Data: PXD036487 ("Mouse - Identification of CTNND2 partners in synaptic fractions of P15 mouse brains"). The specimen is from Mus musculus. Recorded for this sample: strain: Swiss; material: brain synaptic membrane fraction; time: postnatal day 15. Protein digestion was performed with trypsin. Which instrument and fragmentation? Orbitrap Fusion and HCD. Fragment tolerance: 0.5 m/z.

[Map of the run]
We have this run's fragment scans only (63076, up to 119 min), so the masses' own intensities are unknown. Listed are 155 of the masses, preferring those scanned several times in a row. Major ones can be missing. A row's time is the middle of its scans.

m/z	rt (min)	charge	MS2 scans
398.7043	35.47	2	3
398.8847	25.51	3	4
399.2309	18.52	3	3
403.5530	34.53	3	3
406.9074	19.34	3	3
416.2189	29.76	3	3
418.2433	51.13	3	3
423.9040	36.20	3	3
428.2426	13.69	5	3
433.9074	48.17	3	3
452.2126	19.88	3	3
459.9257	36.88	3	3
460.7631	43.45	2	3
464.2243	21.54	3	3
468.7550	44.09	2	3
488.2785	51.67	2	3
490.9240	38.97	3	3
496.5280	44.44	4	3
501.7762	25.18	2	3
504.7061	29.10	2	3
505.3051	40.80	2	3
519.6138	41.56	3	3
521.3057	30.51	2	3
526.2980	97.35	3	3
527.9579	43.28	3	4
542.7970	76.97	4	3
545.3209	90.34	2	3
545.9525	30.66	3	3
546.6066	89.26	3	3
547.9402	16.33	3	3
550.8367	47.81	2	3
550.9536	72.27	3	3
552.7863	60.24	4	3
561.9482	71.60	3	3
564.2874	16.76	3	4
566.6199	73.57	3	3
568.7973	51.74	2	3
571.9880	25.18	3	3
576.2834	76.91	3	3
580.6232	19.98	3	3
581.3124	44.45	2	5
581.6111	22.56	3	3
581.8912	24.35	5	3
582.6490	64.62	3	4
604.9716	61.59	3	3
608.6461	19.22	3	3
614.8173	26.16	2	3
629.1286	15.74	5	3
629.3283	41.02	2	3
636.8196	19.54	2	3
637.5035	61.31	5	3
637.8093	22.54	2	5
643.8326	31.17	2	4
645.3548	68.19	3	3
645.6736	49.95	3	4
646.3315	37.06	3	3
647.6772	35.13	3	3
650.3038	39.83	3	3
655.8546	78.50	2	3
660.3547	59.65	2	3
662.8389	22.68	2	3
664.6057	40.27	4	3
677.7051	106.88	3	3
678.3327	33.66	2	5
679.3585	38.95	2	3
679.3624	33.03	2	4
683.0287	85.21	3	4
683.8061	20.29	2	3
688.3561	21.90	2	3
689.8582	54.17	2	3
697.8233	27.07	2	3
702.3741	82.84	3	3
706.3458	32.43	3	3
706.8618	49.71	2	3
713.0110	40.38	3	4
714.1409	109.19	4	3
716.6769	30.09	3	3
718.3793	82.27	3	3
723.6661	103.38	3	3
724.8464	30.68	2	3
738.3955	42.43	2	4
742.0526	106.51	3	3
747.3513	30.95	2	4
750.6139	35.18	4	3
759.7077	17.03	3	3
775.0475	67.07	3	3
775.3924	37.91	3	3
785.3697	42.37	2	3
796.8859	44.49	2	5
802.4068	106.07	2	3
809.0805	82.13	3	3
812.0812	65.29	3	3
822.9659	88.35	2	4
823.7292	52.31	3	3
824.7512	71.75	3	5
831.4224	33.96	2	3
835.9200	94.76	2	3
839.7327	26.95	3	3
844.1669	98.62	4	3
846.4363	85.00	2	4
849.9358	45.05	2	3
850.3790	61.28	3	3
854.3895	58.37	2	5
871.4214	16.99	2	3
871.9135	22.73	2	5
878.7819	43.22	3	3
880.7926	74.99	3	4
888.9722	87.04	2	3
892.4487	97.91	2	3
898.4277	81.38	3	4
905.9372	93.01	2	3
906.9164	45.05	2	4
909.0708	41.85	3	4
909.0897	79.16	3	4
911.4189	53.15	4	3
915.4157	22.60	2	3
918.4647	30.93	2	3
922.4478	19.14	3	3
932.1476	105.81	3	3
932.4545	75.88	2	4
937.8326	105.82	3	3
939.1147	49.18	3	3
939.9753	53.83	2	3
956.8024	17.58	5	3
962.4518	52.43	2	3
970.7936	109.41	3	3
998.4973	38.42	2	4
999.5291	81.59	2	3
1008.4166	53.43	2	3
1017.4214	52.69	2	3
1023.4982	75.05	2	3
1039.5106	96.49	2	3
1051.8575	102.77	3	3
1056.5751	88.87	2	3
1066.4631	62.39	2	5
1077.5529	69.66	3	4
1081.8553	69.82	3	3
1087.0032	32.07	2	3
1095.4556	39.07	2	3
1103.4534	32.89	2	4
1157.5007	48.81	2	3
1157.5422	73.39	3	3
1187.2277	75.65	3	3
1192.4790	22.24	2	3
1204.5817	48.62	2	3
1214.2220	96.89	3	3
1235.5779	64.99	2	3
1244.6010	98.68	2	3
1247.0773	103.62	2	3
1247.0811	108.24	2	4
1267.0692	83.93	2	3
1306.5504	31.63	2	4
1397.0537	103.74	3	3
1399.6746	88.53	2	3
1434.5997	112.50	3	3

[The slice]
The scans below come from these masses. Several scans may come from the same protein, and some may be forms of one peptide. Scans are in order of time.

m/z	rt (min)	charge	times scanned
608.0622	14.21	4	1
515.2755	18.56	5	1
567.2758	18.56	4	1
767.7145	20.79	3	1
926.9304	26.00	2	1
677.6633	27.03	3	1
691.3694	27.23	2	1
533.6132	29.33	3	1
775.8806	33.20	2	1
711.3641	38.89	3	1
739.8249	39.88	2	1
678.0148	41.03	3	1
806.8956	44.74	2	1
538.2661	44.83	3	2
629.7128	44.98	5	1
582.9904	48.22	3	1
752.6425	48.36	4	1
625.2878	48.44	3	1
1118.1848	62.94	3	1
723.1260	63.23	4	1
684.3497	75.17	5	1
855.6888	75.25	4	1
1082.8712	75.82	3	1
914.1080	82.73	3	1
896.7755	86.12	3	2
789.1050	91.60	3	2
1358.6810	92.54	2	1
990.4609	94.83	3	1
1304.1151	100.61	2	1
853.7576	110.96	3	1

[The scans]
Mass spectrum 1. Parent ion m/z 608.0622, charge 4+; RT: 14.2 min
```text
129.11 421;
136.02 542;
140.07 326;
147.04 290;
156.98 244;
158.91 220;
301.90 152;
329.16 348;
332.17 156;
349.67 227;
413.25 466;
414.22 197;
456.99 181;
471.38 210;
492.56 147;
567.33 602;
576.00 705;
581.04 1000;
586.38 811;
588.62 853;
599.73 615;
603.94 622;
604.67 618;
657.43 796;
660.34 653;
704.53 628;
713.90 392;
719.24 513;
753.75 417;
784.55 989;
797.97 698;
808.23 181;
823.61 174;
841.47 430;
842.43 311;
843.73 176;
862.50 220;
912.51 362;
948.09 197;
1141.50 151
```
Candidate sequences:
#1 KTGTSGTTQPETVTKAPSPEQQR (probable)
Source protein: Adenomatous polyposis coli protein 2 (Apc2, Q9Z1K7)
Assigned peaks: y(14) 2+ = 784.55, y(5) = 657.43, p-H2O 4+ = 603.94, y(16) 3+ = 599.73, y(3)-H2O = 413.25, y(7) = 841.47, y(8) = 912.51, y(5) 2+ = 329.16, b(9) = 862.50, b(10)-H2O 2+ = 471.38, y(8) 2+ = 456.99, b(17) 2+ = 843.73, y(10) = 1141.50

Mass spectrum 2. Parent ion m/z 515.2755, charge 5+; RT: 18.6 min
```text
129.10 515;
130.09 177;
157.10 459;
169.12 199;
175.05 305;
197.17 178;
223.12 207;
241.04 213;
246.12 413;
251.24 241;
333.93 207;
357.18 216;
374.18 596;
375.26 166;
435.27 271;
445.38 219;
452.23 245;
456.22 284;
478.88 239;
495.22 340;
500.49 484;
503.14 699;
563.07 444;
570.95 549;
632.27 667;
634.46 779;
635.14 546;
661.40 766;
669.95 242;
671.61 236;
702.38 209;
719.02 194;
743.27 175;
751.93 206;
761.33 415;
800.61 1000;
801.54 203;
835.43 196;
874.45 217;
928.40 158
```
Candidate sequences:
#1 HLSNLPSSHPVVHQQPARSEVPR (confident)
Source protein: APC membrane recruitment protein 2 (Amer2, Q8CCJ4)
Assigned peaks: y(14) 2+ = 800.61, b(12) 2+ = 635.14, y(4) = 500.49, y(1)-H2O = 157.10, y(1) = 175.05, y(8) 2+ = 456.22, b(4)-NH3 = 435.27, b(4) = 452.23, b(2) = 251.24, y(12) 2+ = 702.38, a(2) = 223.12, y(13) 2+ = 751.93, y(6) or y(13)-H2O 2+ = 743.27

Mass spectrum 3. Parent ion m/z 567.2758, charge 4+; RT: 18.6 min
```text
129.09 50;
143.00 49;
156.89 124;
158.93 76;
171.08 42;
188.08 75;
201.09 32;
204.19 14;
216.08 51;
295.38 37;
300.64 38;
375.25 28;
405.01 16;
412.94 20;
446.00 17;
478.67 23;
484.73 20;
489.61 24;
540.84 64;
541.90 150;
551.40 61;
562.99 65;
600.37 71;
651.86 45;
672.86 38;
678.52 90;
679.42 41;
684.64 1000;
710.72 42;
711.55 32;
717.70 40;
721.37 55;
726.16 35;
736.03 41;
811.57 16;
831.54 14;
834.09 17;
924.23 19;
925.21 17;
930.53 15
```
Candidate sequences:
#1 NTPSEDDRREHLSEPQSLR (probable)
Source protein: Brefeldin A-inhibited guanine nucleotide-exchange protein 3 (Arfgef3, Q3UGY8)
Assigned peaks: y(17) 3+ = 684.64, y(13) 3+ = 541.90, b(3) 2+ or y(1)-H2O = 156.89, y(17)-H2O 3+ = 678.52, y(5) = 600.37, p-H2O 4+ = 562.99, b(2) = 216.08, y(5) 2+ = 300.64, b(12) 2+ = 726.16, y(3) = 375.25

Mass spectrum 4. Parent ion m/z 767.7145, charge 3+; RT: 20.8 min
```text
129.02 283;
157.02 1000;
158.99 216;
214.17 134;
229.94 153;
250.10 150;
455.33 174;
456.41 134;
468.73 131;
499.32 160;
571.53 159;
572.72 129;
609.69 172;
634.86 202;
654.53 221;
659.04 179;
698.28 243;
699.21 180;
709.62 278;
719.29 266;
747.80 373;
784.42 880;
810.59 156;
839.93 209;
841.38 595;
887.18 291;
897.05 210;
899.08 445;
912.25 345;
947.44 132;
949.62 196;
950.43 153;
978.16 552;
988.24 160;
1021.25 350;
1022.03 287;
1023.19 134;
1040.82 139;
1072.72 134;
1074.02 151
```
Relative to scan 1, the neutral mass is about 128.10 Da lighter. Shared peaks include that scan's y(7), y(8) and y(14) 2+.
Candidate sequences:
#1 TGTSGTTQPETVTKAPSPEQQR (probable)
Source protein: Adenomatous polyposis coli protein 2 (Apc2, Q9Z1K7)
Assigned peaks: y(1)-H2O = 157.02, y(14) 2+ = 784.42, y(7) = 841.38, y(18) 2+ = 978.16, y(16) 2+ = 899.08, y(19) 2+ = 1021.25, y(8) = 912.25, b(2) = 158.99, y(17) 2+ = 949.62, y(10) 2+ or b(12)-H2O 2+ = 571.53

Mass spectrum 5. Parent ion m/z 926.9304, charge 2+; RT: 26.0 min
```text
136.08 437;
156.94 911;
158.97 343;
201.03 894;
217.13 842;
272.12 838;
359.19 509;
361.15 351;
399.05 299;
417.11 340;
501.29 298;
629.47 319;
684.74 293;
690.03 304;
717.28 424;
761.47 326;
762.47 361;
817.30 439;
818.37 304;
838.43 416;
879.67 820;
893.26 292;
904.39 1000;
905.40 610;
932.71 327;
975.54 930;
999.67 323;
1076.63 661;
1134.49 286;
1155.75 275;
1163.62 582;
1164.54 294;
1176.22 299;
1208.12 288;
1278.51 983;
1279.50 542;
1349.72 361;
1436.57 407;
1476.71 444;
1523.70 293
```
Candidate sequences:
#1 SELSSADSTASTSQAASPR (confident)
Source protein: Adenomatous polyposis coli protein 2 (Apc2, Q9Z1K7)
Assigned peaks: y(9) = 904.39, y(13) = 1278.51, y(10) = 975.54, y(1)-H2O = 156.94, b(2) = 217.13, y(2) = 272.12, y(11) = 1076.63, y(9) isotope = 905.40, y(12) = 1163.62, y(13) isotope = 1279.50, y(3) = 359.19, b(16)-H2O = 1476.71, y(8) = 817.30, y(15) = 1436.57, y(16) 2+ = 762.47, y(14) = 1349.72, b(4) = 417.11, y(6) = 629.47, b(7) = 690.03, b(4)-H2O = 399.05, y(5) = 501.29, y(12) isotope = 1164.54, y(16) = 1523.70

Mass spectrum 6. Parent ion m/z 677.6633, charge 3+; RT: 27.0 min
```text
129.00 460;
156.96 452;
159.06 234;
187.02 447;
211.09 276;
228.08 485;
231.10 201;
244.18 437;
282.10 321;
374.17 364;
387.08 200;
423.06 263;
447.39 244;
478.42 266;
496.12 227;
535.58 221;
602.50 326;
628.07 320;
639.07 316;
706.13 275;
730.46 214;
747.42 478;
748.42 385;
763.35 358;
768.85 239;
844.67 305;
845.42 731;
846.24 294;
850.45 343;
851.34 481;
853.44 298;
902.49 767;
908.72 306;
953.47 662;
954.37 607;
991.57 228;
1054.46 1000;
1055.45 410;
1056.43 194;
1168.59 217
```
Candidate sequences: no confident match

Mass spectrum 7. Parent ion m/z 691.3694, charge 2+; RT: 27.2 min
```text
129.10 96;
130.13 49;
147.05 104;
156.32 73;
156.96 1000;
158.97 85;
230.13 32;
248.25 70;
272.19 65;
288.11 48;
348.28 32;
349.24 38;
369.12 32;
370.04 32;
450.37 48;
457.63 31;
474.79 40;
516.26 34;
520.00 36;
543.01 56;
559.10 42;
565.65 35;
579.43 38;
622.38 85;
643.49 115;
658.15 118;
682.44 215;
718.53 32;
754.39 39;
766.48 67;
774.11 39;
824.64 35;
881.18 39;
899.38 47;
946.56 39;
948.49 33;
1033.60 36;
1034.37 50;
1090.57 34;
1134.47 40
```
Candidate sequences:
#1 GTFLIRESETTK (probable)
Source protein: Tyrosine-protein kinase Fyn (Fyn, P39688)
Assigned peaks: p-H2O 2+ = 682.44, y(1) = 147.05, y(1)-H2O = 129.10, b(2) = 158.97, y(2) = 248.25, b(3)-H2O = 288.11, b(10) = 1134.47, y(8)-NH3 = 946.56, y(3) = 349.24, b(9) = 1033.60, y(2)-H2O = 230.13

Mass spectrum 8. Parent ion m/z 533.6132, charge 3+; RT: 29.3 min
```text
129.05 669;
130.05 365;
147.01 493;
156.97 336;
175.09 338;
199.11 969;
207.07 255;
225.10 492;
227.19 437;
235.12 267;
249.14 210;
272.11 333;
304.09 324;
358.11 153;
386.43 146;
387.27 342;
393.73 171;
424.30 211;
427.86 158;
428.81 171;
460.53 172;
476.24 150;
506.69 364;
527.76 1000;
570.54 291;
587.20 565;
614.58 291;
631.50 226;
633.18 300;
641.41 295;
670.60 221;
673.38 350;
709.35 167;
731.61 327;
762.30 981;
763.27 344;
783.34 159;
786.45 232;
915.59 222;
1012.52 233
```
Candidate sequences:
#1 HSFSAGPELLRQEK (confident)
Source protein: Brefeldin A-inhibited guanine nucleotide-exchange protein 3 (Arfgef3, Q3UGY8)
Assigned peaks: p-H2O 3+ = 527.76, y(1)-H2O = 129.05, b(6) = 587.20, y(1) = 147.01, b(2) = 225.10, y(8) 2+ = 506.69, y(5) = 673.38, y(13) 2+ = 731.61, y(10) 2+ = 570.54, y(11) 2+ = 614.58, b(2)-H2O = 207.07, y(8) = 1012.52, y(6) = 786.45, y(7) = 915.59, y(6) 2+ = 393.73

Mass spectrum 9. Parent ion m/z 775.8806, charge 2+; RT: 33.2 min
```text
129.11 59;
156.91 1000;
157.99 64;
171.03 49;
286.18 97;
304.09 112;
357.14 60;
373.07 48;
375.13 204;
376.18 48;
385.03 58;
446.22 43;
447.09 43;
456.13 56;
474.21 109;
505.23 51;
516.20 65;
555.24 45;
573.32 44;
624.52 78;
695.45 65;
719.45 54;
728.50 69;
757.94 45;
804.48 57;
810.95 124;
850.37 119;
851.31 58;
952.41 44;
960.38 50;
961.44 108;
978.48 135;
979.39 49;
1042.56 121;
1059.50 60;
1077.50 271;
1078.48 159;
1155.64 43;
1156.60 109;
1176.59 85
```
Candidate sequences:
#1 TSDAVVQTEDVATSK (probable)
Source protein: Adenomatous polyposis coli protein 2 (Apc2, Q9Z1K7)
Assigned peaks: y(10) = 1077.50, b(4) = 375.13, y(10) isotope = 1078.48, y(9) = 978.48, y(8) = 850.37, b(3) = 304.09, b(5) = 474.21, y(9)-NH3 = 961.44, b(3)-H2O = 286.18, y(11) = 1176.59, y(12) 2+ = 624.52, y(10)-H2O = 1059.50, b(4)-H2O = 357.14, y(1)-H2O = 129.11, y(8) isotope = 851.31, b(5)-H2O = 456.13, y(5) = 505.23, y(9)-H2O = 960.38, b(2)-H2O = 171.03, y(9) isotope = 979.39, b(4) isotope = 376.18, b(6)-H2O = 555.24, b(6) = 573.32, a(5) = 446.22

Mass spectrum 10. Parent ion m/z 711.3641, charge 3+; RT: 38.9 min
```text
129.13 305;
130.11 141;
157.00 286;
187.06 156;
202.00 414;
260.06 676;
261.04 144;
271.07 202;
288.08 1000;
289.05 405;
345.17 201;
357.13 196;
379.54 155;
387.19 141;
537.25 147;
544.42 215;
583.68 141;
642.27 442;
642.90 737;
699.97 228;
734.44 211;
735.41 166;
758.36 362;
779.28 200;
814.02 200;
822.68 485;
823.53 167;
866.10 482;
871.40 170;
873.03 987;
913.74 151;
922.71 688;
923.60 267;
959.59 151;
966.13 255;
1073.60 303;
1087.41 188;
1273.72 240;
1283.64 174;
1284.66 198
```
Candidate sequences:
#1 SNSLSEQLTVNSNPDTVKAK (probable)
Source protein: FK506-binding protein 15 (Fkbp15, Q6P9Q6)
Assigned peaks: y(17) 2+ = 922.71, y(15) 2+ = 822.68, y(16) 2+ = 866.10, b(2) = 202.00, y(7) = 758.36, y(1)-H2O = 129.13, y(10) = 1073.60, y(18) 2+ = 966.13, y(12) = 1273.72, b(3)-H2O = 271.07, y(9) = 959.59, y(10) 2+ = 537.25

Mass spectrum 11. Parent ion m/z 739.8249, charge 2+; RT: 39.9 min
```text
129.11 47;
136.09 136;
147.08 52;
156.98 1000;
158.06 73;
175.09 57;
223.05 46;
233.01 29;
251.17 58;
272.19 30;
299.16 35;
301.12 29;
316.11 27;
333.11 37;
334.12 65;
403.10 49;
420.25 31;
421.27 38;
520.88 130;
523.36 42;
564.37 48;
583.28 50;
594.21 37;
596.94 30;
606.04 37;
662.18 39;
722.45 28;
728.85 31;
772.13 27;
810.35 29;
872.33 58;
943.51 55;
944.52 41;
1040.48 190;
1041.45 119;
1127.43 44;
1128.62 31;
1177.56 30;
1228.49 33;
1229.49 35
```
Candidate sequences:
#1 YSTSPASSDYSWK (confident)
Source protein: Tetratricopeptide repeat protein 14 (Ttc14, Q9CSP9)
Assigned peaks: y(9) = 1040.48, y(9) 2+ = 520.88, y(9) isotope = 1041.45, b(3)-H2O = 334.12, y(7) = 872.33, b(2) = 251.17, y(8) = 943.51, y(1) = 147.08, y(4) = 583.28, y(3)-NH3 = 403.10, y(10) 2+ = 564.37, y(1)-H2O = 129.11, a(2) = 223.05, y(10) = 1127.43, y(8) isotope = 944.52, b(4)-H2O = 421.27, y(2) = 333.11, y(11) = 1228.49, y(10) isotope = 1128.62, y(3) = 420.25, b(2)-H2O = 233.01, y(2)-NH3 = 316.11

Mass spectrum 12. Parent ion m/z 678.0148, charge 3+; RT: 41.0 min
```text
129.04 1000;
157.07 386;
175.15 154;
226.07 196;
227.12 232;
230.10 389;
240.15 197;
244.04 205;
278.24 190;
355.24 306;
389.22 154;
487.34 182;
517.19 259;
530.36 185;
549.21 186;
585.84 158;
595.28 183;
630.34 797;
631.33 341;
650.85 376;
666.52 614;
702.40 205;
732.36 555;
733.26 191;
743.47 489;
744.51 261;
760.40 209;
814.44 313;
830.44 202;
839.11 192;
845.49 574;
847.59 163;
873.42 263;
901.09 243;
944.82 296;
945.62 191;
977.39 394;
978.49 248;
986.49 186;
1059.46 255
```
Candidate sequences:
#1 SSRIEEQNDKISDLIER (confident)
Source protein: FK506-binding protein 15 (Fkbp15, Q6P9Q6)
Assigned peaks: y(7) = 845.49, y(6) = 732.36, b(2)-H2O or y(1)-H2O = 157.07, b(11) 2+ = 650.85, b(9) = 1059.46, b(6) = 702.40, b(7) = 830.44, y(6) isotope = 733.26, y(4) = 530.36, y(8) 2+ or y(12) 3+ = 487.34, y(1) = 175.15

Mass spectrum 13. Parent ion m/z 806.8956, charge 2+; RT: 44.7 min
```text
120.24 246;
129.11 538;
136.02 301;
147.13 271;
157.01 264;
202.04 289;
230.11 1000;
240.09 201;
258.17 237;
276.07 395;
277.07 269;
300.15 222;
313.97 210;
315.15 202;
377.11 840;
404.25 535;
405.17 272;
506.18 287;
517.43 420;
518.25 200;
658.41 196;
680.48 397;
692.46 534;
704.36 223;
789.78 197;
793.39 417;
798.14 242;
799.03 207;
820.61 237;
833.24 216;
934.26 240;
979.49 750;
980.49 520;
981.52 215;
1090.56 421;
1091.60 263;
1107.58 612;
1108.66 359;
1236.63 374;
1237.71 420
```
Candidate sequences:
#1 NDFEQGELYLKEK (confident)
Source protein: Serine beta-lactamase-like protein LACTB, mitochondrial (Lactb, Q9EP89)
Assigned peaks: b(2) = 230.11, b(3) = 377.11, y(8) = 979.49, y(9) = 1107.58, y(1)-H2O = 129.11, y(3) = 404.25, y(11) 2+ = 692.46, y(8) isotope = 980.49, y(9)-NH3 = 1090.56, y(4) = 517.43, y(6) = 793.39, y(5) = 680.48, y(2) = 276.07, y(10) = 1236.63, y(9) isotope = 1108.66, immonium Y = 136.02, a(2) = 202.04, b(4) = 506.18, y(1) = 147.13, y(9)-NH3 isotope = 1091.60, immonium F = 120.24, p-H2O 2+ = 798.14, y(2)-H2O = 258.17

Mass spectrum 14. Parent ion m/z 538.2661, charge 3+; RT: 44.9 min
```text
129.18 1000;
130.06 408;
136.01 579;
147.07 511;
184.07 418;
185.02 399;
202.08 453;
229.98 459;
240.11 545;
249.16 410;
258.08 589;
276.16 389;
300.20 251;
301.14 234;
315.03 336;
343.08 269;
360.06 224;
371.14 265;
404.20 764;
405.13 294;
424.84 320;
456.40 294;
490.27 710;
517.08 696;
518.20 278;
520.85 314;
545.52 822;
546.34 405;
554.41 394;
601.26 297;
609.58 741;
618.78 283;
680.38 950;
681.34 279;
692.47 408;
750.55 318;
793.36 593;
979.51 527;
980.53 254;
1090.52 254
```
The same neutral mass as scan 13, at another charge and at about the same time. The peaks in common include that scan's b(2), y(1), y(2), y(3), y(5), y(6), y(8) and y(11) 2+.
Candidate sequences:
#1 NDFEQGELYLKEK (confident)
Source protein: Serine beta-lactamase-like protein LACTB, mitochondrial (Lactb, Q9EP89)
Assigned peaks: y(5) = 680.38, y(3) = 404.20, y(8) 2+ = 490.27, y(6) = 793.36, immonium Y = 136.01, y(8) = 979.51, y(1) = 147.07, b(2) = 229.98, a(2) = 202.08, y(11) 2+ = 692.47, y(9) 2+ = 554.41, y(2) = 276.16, y(3) isotope = 405.13, y(10) 2+ = 618.78, y(5) isotope = 681.34, y(8) isotope = 980.53, y(9)-NH3 = 1090.52, b(3)-NH3 = 360.06

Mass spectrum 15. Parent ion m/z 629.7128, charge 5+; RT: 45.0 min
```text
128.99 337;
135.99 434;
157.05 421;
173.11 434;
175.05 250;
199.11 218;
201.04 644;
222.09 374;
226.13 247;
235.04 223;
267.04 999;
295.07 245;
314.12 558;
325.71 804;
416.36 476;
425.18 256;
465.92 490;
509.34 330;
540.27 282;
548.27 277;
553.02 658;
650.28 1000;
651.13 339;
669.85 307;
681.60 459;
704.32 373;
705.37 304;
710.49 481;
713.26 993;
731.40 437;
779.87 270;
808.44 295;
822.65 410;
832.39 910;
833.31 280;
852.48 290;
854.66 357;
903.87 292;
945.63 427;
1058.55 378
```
Candidate sequences:
#1 MYPHRPVLMVISHAAPHGPEDSAPQYSR isolated at M+1 (probable)
Source protein: Extracellular sulfatase Sulf-2 (Sulf2, Q8CFG0)
Assigned peaks: y(5) = 650.28, a(2) = 267.04, b(23) 3+ = 832.39, y(5) 2+ = 325.71, y(4) = 553.02, immonium Y = 135.99, y(1)-H2O = 157.05, y(5) isotope = 651.13, y(7) = 808.44, y(17) 2+ = 903.87, b(15) 2+ = 852.48, b(21) 3+ = 779.87, y(3) = 425.18, y(1) = 175.05, b(2) = 295.07

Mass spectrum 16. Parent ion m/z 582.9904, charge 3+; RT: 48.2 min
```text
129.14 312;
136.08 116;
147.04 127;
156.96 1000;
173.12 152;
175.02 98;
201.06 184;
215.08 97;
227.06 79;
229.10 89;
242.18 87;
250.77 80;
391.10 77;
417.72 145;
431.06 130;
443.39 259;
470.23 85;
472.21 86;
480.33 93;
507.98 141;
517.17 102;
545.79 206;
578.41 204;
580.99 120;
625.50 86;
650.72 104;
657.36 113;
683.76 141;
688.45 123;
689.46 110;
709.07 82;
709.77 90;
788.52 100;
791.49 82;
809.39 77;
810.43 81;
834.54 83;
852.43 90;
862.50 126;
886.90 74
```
Candidate sequences:
#1 VKDRESFPMILVANK (probable)
Source protein: Ras-related protein M-Ras (Mras, O08989)
Assigned peaks: y(1)-H2O = 129.14, y(8) 2+ = 443.39, b(9) 2+ = 545.79, y(4) = 431.06, y(1) = 147.04, b(7) = 862.50, y(6) = 657.36, y(9) 2+ = 517.17, y(7) = 788.52, b(8) 2+ = 480.33

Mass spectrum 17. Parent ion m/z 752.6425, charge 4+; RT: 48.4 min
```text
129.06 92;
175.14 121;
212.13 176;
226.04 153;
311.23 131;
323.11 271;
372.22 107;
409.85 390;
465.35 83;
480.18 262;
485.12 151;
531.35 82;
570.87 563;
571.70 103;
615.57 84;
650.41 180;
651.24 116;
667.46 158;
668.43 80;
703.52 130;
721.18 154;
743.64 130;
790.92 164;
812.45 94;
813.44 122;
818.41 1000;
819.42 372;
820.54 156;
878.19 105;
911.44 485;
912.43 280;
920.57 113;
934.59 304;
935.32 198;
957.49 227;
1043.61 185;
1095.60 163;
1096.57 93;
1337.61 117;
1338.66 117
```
Candidate sequences:
#1 KGEPAEAEVPSEIKDSSLPPQPAGIPAHR (confident)
Source protein: FK506-binding protein 15 (Fkbp15, Q6P9Q6)
Assigned peaks: y(8) = 818.41, y(11) 2+ = 570.87, b(9) = 911.44, y(8) 2+ = 409.85, y(8) isotope = 819.42, b(18) 2+ = 934.59, b(9) isotope = 912.43, y(4) = 480.18, y(18) 2+ = 957.49, y(10) = 1043.61, y(6) = 650.41, b(15) 2+ = 790.92, b(11) or b(21) 2+ = 1095.60, y(19) 3+ = 667.46, y(1) = 175.14, b(13) = 1337.61, b(13) isotope = 1338.66, b(17) 2+ = 878.19, b(8) = 812.45

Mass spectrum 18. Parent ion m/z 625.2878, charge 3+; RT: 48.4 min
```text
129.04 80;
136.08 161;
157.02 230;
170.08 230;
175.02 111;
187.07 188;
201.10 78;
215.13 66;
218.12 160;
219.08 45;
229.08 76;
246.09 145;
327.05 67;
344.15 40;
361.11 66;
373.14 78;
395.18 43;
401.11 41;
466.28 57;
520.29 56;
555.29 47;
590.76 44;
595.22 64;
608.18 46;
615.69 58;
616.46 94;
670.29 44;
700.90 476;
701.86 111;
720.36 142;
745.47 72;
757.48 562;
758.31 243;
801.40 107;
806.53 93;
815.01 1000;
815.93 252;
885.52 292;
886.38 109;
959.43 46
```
Candidate sequences:
#1 NMDLGLRDGGSYEQYR (confident)
Source protein: Extracellular sulfatase Sulf-2 (Sulf2, Q8CFG0)
Assigned peaks: y(14) 2+ = 815.01, y(13) 2+ = 757.48, y(12) 2+ = 700.90, y(1)-H2O = 157.02, y(2) 2+ = 170.08, immonium Y = 136.08, a(2) = 218.12, b(2) = 246.09, y(1) = 175.02, b(2)-NH3 = 229.08, b(3) = 361.11, y(4) = 595.22, y(10) 2+ = 615.69, y(3) = 466.28, y(8) = 959.43, b(3)-NH3 = 344.15

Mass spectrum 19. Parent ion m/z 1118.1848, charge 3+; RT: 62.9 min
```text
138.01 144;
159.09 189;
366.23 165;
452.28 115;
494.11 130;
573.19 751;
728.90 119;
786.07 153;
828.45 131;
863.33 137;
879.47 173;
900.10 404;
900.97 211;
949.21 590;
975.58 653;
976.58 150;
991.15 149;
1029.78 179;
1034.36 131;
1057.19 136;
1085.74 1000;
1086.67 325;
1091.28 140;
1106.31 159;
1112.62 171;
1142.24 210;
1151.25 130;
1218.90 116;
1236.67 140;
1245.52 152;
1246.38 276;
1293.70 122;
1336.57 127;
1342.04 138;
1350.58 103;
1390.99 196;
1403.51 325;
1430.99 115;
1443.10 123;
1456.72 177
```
Candidate sequences:
#1 RLSLT[Phospho]PDPEKGEPPALDPESQGGEAQPPECK (unlikely)
#2 RLS[Phospho]LTPDPEKGEPPALDPESQGGEAQPPECK (unlikely)
Too few site-determining ions to place the modification firmly.
Source protein: FK506-binding protein 15 (Fkbp15, Q6P9Q6), if the peptide is right
Assigned peaks for the leading candidate: p-H3PO4 3+ = 1085.74, y(5) = 573.19, y(19) 2+ = 975.58, b(17) 2+ = 949.21, b(17)-H3PO4 2+ = 900.10, b(12) = 1403.51, b(26) 2+ = 1390.99, y(14) = 1456.72, b(15)-H3PO4 2+ or y(15) 2+ = 786.07, y(24) 2+ = 1245.52, y(24)-H2O 2+ = 1236.67, b(26)-H3PO4 2+ = 1342.04, b(7) = 863.33, b(24)-H3PO4 3+ = 828.45, y(14) 2+ = 728.90, b(4)-H2O = 452.28

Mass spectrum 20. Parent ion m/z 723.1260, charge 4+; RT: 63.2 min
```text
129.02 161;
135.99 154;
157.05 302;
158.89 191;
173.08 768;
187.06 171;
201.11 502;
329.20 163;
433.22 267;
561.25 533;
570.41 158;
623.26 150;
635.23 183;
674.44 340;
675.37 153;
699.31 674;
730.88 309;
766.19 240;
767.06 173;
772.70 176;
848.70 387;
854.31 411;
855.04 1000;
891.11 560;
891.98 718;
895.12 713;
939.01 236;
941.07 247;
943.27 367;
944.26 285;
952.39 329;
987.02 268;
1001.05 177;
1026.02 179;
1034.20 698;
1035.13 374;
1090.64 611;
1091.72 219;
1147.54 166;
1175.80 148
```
Candidate sequences:
#1 TVQPNGLLGEEHVREVATDGLLQGNSR (probable)
Source protein: FK506-binding protein 15 (Fkbp15, Q6P9Q6)
Assigned peaks: a(2) = 173.08, y(19) 2+ = 1034.20, y(20) 2+ = 1090.64, y(5) = 561.25, b(2) = 201.11, y(6) = 674.44, y(1)-H2O = 157.05, y(4) = 433.22, y(17) 2+ = 941.07, b(14) 2+ = 766.19, y(21) 2+ = 1147.54, b(3) = 329.20, y(6) isotope = 675.37, y(22) 2+ = 1175.80

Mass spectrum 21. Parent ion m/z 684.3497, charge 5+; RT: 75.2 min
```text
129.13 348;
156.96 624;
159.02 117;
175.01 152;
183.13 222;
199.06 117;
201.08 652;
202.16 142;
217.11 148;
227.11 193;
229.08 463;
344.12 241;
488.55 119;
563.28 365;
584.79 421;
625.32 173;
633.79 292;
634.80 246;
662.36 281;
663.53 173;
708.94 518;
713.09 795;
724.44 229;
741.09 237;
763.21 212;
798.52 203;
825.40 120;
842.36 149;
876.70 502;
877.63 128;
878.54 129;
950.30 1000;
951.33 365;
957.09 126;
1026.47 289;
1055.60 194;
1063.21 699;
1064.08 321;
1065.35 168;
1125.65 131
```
Candidate sequences:
#1 LDLDLPVQHYVPEFPEKEYEGEKVSVTTR (probable)
Source protein: Serine beta-lactamase-like protein LACTB, mitochondrial (Lactb, Q9EP89)
Assigned peaks: y(16) 2+ or y(24) 3+ = 950.30, y(18) 2+ = 1063.21, a(2) = 201.08, y(1)-H2O = 156.96, y(15) 2+ = 876.70, b(2) = 229.08, y(15) 3+ = 584.79, y(5) = 563.28, y(16) 3+ = 633.79, y(26) 3+ = 1026.47, y(6) = 662.36, y(1) = 175.01, y(21) 3+ = 842.36, b(14)-NH3 2+ or b(14)-H2O 2+ = 825.40

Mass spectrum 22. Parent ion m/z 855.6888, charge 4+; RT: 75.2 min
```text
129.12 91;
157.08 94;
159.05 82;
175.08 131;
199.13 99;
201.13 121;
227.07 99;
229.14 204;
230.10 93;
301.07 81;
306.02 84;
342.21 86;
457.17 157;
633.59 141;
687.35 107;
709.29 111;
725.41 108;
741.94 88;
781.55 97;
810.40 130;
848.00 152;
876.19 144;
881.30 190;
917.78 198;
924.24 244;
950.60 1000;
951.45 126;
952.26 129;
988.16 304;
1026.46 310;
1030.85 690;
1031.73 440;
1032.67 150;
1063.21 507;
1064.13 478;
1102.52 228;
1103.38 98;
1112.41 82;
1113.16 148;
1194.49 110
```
Candidate sequences:
#1 LDLDLPVQHYVPEFPEKEYEGEKVSVTTR isolated at M+2 (probable)
Source protein: Serine beta-lactamase-like protein LACTB, mitochondrial (Lactb, Q9EP89)
Assigned peaks: y(18) 2+ = 1063.21, y(26) 3+ = 1026.46, y(25) 3+ = 988.16, y(28) 3+ = 1102.52, b(2) = 229.14, y(23) 3+ = 917.78, b(4) = 457.17, y(1) = 175.08, a(2) = 201.13, y(18) 3+ = 709.29, b(10) = 1194.49, y(1)-H2O = 157.08, b(3) = 342.21, y(19) 2+ = 1112.41

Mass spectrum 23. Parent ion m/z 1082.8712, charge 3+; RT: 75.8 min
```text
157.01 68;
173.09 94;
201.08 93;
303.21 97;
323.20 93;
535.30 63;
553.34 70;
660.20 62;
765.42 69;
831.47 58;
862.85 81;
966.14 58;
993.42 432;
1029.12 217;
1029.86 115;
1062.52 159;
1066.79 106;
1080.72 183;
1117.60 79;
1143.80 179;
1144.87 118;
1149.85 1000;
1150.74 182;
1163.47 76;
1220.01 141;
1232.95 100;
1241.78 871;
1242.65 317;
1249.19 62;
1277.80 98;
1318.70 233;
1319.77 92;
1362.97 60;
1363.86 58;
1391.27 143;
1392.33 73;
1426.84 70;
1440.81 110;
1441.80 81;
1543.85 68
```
Candidate sequences:
#1 VLGPPTSIPPKPPGPVTMDSESEEMLAADQR (probable)
Source protein: FK506-binding protein 15 (Fkbp15, Q6P9Q6)
Assigned peaks: y(10) = 1149.85, y(23) 2+ = 1241.78, y(28) 3+ = 993.42, y(20) 2+ = 1080.72, y(10) isotope = 1150.74, y(9) = 1062.52, y(27) 2+ = 1440.81, y(23)-H2O 2+ = 1232.95, y(2) = 303.21, b(9) = 862.85, b(8) = 765.42

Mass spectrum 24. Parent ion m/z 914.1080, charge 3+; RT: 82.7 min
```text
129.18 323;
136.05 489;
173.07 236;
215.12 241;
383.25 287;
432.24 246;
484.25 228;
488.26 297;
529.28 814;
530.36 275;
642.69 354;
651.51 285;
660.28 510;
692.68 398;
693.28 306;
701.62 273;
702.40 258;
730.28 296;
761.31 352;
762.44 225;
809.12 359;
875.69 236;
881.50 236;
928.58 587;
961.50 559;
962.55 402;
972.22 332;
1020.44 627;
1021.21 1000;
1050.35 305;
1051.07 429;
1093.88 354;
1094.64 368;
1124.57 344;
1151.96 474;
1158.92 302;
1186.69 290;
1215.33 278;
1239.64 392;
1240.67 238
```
Candidate sequences:
#1 ASQSQLFHSVTDTVDYSLTMPGEVK (probable)
Source protein: Brefeldin A-inhibited guanine nucleotide-exchange protein 3 (Arfgef3, Q3UGY8)
Assigned peaks: y(5) = 529.28, y(9) = 961.50, y(6) = 660.28, immonium Y = 136.05, y(9) isotope = 962.55, y(11) = 1239.64, b(15) 2+ = 809.12, y(7) = 761.31, y(10) = 1124.57, y(1)-H2O = 129.18, b(11) = 1186.69, b(12) 2+ = 651.51, y(5) isotope = 530.36, b(13) 2+ = 701.62, y(4) = 432.24, y(11) isotope = 1240.67, b(16)-H2O 2+ or b(8)-H2O = 881.50, b(5)-H2O = 484.25

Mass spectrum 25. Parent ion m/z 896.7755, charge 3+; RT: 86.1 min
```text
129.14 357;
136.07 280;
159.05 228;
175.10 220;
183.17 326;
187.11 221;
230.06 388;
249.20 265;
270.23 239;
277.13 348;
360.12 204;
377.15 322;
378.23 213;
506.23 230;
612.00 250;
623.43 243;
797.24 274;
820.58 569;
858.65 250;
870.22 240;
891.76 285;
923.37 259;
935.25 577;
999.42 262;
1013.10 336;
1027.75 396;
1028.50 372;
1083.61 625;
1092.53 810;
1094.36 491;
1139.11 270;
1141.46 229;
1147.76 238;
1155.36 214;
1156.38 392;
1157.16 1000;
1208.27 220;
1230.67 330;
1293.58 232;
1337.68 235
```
Relative to scan 13, the neutral mass is about 1075.53 Da heavier. The peaks in common include that scan's b(2), b(3) and b(4).
Candidate sequences:
#1 NDFEQGELYLKEKFENSIESLR (confident)
Source protein: Serine beta-lactamase-like protein LACTB, mitochondrial (Lactb, Q9EP89)
Assigned peaks: y(18) 2+ = 1092.53, y(15) 2+ = 935.25, y(20) 3+ = 820.58, y(9) = 1094.36, y(19) 2+ = 1156.38, b(2) = 230.06, y(17) 2+ = 1028.50, b(3) = 377.15, immonium Y = 136.07, y(13) 2+ = 797.24, y(16) 2+ = 999.42, y(10) 2+ = 612.00, y(2)-H2O = 270.23, y(19)-H2O 2+ = 1147.76, b(11) = 1337.68, b(4) = 506.23, y(1) = 175.10, b(3)-NH3 = 360.12

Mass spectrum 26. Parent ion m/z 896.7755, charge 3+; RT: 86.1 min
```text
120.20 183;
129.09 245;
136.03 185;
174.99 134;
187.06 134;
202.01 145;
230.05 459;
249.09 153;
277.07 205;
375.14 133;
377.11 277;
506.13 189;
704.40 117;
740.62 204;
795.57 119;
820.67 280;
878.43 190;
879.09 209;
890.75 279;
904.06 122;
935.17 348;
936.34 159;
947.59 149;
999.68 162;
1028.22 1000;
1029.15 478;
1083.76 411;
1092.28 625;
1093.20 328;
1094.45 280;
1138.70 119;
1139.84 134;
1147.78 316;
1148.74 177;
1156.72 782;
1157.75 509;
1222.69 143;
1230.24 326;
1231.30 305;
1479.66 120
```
The same precursor as scan 25 and at about the same time. Recurring here: that scan's y(1), y(9), y(15) 2+, y(16) 2+, y(17) 2+, y(18) 2+, y(19) 2+ and y(20) 3+.
Candidate sequences:
#1 NDFEQGELYLKEKFENSIESLR (confident)
Source protein: Serine beta-lactamase-like protein LACTB, mitochondrial (Lactb, Q9EP89)
Assigned peaks: y(17) 2+ = 1028.22, y(19) 2+ = 1156.72, y(18) 2+ = 1092.28, b(2) = 230.05, y(15) 2+ = 935.17, y(20) 2+ = 1230.24, y(20) 3+ = 820.67, y(9) = 1094.45, p-H2O 3+ = 890.75, b(3) = 377.11, y(12) 2+ = 740.62, y(14) 2+ = 878.43, b(4) = 506.13, immonium Y = 136.03, y(16) 2+ = 999.68, y(8) = 947.59, a(2) = 202.01, y(10) = 1222.69, y(1) = 174.99, y(3) = 375.14, y(12) = 1479.66, y(6) = 704.40

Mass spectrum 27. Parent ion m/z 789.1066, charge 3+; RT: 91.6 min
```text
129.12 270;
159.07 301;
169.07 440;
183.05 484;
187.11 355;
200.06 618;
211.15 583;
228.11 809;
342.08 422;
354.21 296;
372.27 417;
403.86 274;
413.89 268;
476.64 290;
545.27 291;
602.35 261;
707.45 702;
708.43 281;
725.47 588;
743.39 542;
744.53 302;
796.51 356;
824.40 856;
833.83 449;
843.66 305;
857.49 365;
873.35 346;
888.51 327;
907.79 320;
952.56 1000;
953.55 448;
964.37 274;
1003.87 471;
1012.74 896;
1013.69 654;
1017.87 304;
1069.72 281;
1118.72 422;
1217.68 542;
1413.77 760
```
Candidate sequences:
#1 ARLPSLSVQPVSNADWVWLVK (probable)
Source protein: Brefeldin A-inhibited guanine nucleotide-exchange protein 3 (Arfgef3, Q3UGY8)
Assigned peaks: b(9) = 952.56, b(8) = 824.40, b(2) = 228.11, y(12) = 1413.77, y(12) 2+ or b(7)-H2O = 707.45, a(2) = 200.06, b(7) = 725.47, b(2)-NH3 = 211.15, y(10) = 1217.68, b(18) 2+ = 1003.87, b(9) isotope = 953.55, immonium W = 159.07, b(7)-H2O 2+ = 354.21, y(4) = 545.27, b(9) 2+ = 476.64, y(19) 2+ = 1069.72, b(8)-H2O 2+ = 403.86, y(17) 2+ = 964.37, y(1)-H2O = 129.12

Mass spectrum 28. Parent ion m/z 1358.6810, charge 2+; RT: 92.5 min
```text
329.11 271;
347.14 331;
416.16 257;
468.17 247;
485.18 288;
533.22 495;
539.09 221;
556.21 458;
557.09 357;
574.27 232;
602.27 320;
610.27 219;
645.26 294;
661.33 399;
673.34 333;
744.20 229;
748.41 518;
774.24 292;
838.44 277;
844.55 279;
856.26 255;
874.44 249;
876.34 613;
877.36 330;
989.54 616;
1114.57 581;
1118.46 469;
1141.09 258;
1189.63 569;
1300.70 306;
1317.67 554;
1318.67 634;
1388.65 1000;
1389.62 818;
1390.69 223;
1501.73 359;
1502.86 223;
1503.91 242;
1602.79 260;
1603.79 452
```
Candidate sequences:
#1 VSTDQAAAEQLTLAQAELQSQWEAK (probable)
Source protein: FK506-binding protein 15 (Fkbp15, Q6P9Q6)
Assigned peaks: y(12) = 1388.65, y(12) isotope = 1389.62, y(8) = 989.54, y(7) = 876.34, b(11) = 1114.57, y(10) = 1189.63, y(11) = 1317.67, y(6) = 748.41, y(4) = 533.22, y(9) = 1118.46, y(5) = 661.33, y(13) = 1501.73, b(7) = 673.34, y(3) = 347.14, y(7) isotope = 877.36, b(6) = 602.27, a(7) = 645.26, y(3)-H2O = 329.11, y(14) = 1602.79, b(9)-NH3 = 856.26, a(6) = 574.27, b(8) = 744.20, y(13) isotope = 1502.86

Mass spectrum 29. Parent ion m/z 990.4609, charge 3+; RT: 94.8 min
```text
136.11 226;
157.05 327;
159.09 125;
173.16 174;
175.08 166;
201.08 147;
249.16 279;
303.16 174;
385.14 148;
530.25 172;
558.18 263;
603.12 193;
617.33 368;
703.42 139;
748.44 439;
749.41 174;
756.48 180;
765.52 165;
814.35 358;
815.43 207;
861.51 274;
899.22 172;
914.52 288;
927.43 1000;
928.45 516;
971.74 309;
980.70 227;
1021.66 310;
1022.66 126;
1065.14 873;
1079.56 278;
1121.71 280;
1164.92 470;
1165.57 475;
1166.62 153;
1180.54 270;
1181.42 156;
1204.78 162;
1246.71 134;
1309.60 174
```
Candidate sequences:
#1 HSSGNSMLLPSMSVTMETSMIMSNIQR (confident)
Source protein: FK506-binding protein 15 (Fkbp15, Q6P9Q6)
Assigned peaks: b(9) = 927.43, b(9) isotope = 928.45, y(6) = 748.44, y(5) = 617.33, b(8) = 814.35, b(3) 2+ or y(1)-H2O = 157.05, y(18) 2+ = 1021.66, y(9) = 1079.56, y(7) = 861.51, y(10) = 1180.54, b(19)-H2O 2+ = 980.70, b(8) isotope = 815.43, b(15)-H2O 2+ = 756.48, y(6) isotope = 749.41, y(2) = 303.16, y(11) = 1309.60, y(4) = 530.25, y(1) = 175.08, b(15) 2+ = 765.52, y(10) isotope = 1181.42

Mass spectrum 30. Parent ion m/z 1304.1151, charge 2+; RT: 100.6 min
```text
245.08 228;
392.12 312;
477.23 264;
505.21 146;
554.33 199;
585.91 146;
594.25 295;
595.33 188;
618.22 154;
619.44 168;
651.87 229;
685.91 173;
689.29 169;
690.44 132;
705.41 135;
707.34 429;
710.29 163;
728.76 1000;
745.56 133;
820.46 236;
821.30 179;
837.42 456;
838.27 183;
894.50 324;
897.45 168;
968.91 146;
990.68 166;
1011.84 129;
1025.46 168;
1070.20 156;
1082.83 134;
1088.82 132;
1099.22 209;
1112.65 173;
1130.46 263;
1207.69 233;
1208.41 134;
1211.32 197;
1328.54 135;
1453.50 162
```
Candidate sequences:
#1 SDPFFILPSFQSESSTPSTGGFSGK (probable)
Source protein: Brefeldin A-inhibited guanine nucleotide-exchange protein 3 (Arfgef3, Q3UGY8)
Assigned peaks: y(15) 2+ = 728.76, y(9) = 837.42, b(6) = 707.34, y(18) 2+ = 894.50, b(5) = 594.25, y(5)-H2O = 477.23, b(7) = 820.46, y(9) isotope = 838.27, y(12) = 1112.65, b(6)-H2O = 689.29, y(11) = 1025.46, y(14) = 1328.54

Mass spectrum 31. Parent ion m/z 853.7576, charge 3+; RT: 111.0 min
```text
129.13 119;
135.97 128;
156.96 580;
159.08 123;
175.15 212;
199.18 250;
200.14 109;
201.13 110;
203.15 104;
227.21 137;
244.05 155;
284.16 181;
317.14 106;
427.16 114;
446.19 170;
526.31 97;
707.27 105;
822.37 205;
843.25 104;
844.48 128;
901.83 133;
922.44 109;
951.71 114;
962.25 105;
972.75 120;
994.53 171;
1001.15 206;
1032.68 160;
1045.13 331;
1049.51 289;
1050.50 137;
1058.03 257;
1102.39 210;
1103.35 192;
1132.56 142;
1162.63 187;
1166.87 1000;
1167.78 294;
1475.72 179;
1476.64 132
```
Candidate sequences:
#1 AMNELGGLQAVAELLQVDYEMHK (confident)
Source protein: Adenomatous polyposis coli protein 2 (Apc2, Q9Z1K7)
Assigned peaks: y(8) = 1049.51, y(19) 2+ = 1058.03, a(2) = 175.15, y(18) 2+ = 1001.15, y(6) = 822.37, y(9) = 1162.63, y(2) = 284.16, y(12) = 1475.72, b(4) = 446.19, y(8) isotope = 1050.50, y(12) isotope = 1476.64, immonium Y = 135.97, b(3) 2+ = 159.08, y(17) 2+ = 972.75, y(1)-H2O = 129.13, b(3) = 317.14, y(5) = 707.27, b(2) = 203.15

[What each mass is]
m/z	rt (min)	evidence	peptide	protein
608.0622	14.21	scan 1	KTGTSGTTQPETVTKAPSPEQQR	Apc2
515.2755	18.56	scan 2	HLSNLPSSHPVVHQQPARSEVPR	Amer2
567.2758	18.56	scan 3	NTPSEDDRREHLSEPQSLR	Arfgef3
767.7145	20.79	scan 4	TGTSGTTQPETVTKAPSPEQQR	Apc2
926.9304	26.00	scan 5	SELSSADSTASTSQAASPR	Apc2
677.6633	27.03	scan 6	unknown	-
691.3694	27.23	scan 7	GTFLIRESETTK	Fyn
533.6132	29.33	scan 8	HSFSAGPELLRQEK	Arfgef3
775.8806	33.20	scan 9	TSDAVVQTEDVATSK	Apc2
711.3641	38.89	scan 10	SNSLSEQLTVNSNPDTVKAK	Fkbp15
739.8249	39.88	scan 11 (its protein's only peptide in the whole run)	YSTSPASSDYSWK	Ttc14 (rests on one peptide)
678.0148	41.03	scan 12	SSRIEEQNDKISDLIER	Fkbp15
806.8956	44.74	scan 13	NDFEQGELYLKEK	Lactb
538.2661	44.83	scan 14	NDFEQGELYLKEK	Lactb
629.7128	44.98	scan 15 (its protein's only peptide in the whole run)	MYPHRPVLMVISHAAPHGPEDSAPQYSR isolated at M+1	Sulf2 (rests on one peptide)
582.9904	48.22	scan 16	VKDRESFPMILVANK	Mras
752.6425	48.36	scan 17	KGEPAEAEVPSEIKDSSLPPQPAGIPAHR	Fkbp15
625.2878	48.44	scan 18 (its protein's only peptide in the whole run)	NMDLGLRDGGSYEQYR	Sulf2 (rests on one peptide)
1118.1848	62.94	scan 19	RLSLT[Phospho]PDPEKGEPPALDPESQGGEAQPPECK (only a guess)	Fkbp15, if the peptide is right
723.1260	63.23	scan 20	TVQPNGLLGEEHVREVATDGLLQGNSR	Fkbp15
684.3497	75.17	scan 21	LDLDLPVQHYVPEFPEKEYEGEKVSVTTR	Lactb
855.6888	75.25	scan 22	LDLDLPVQHYVPEFPEKEYEGEKVSVTTR isolated at M+2	Lactb
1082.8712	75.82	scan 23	VLGPPTSIPPKPPGPVTMDSESEEMLAADQR	Fkbp15
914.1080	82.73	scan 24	ASQSQLFHSVTDTVDYSLTMPGEVK	Arfgef3
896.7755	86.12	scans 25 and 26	NDFEQGELYLKEKFENSIESLR	Lactb
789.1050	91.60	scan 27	ARLPSLSVQPVSNADWVWLVK	Arfgef3
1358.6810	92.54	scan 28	VSTDQAAAEQLTLAQAELQSQWEAK	Fkbp15
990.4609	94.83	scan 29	HSSGNSMLLPSMSVTMETSMIMSNIQR	Fkbp15
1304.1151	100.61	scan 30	SDPFFILPSFQSESSTPSTGGFSGK	Arfgef3
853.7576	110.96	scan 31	AMNELGGLQAVAELLQVDYEMHK	Apc2

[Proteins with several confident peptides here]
- Scans 1, 4, 5, 9 and 31: 5 peptides of Adenomatous polyposis coli protein 2 (Apc2, Q9Z1K7). These scans cover residues 423-445, 1788-1810, 1981-1999 and 2156-2170 of its 2274 residues.
- Scans 3, 8, 24, 27 and 30: 5 peptides of Brefeldin A-inhibited guanine nucleotide-exchange protein 3 (Arfgef3, Q3UGY8). These scans cover residues 1142-1166, 1877-1897, 1929-1972 and 2071-2084 of its 2170 residues.
- Scans 10, 12, 17, 20, 23, 28 and 29: 7 peptides of FK506-binding protein 15 (Fkbp15, Q6P9Q6). These scans cover residues 342-361, 541-567, 583-599, 782-806 and 1002-1088 of its 1216 residues. Scan 19 may belong here too.
- Scans 13, 14, 21, 22, 25 and 26: 3 peptides of Serine beta-lactamase-like protein LACTB, mitochondrial (Lactb, Q9EP89). These scans cover residues 181-209 and 289-310 of its 551 residues.
- Scans 15 and 18: 2 peptides of Extracellular sulfatase Sulf-2 (Sulf2, Q8CFG0). These scans cover residues 210-237 and 833-848 of its 875 residues.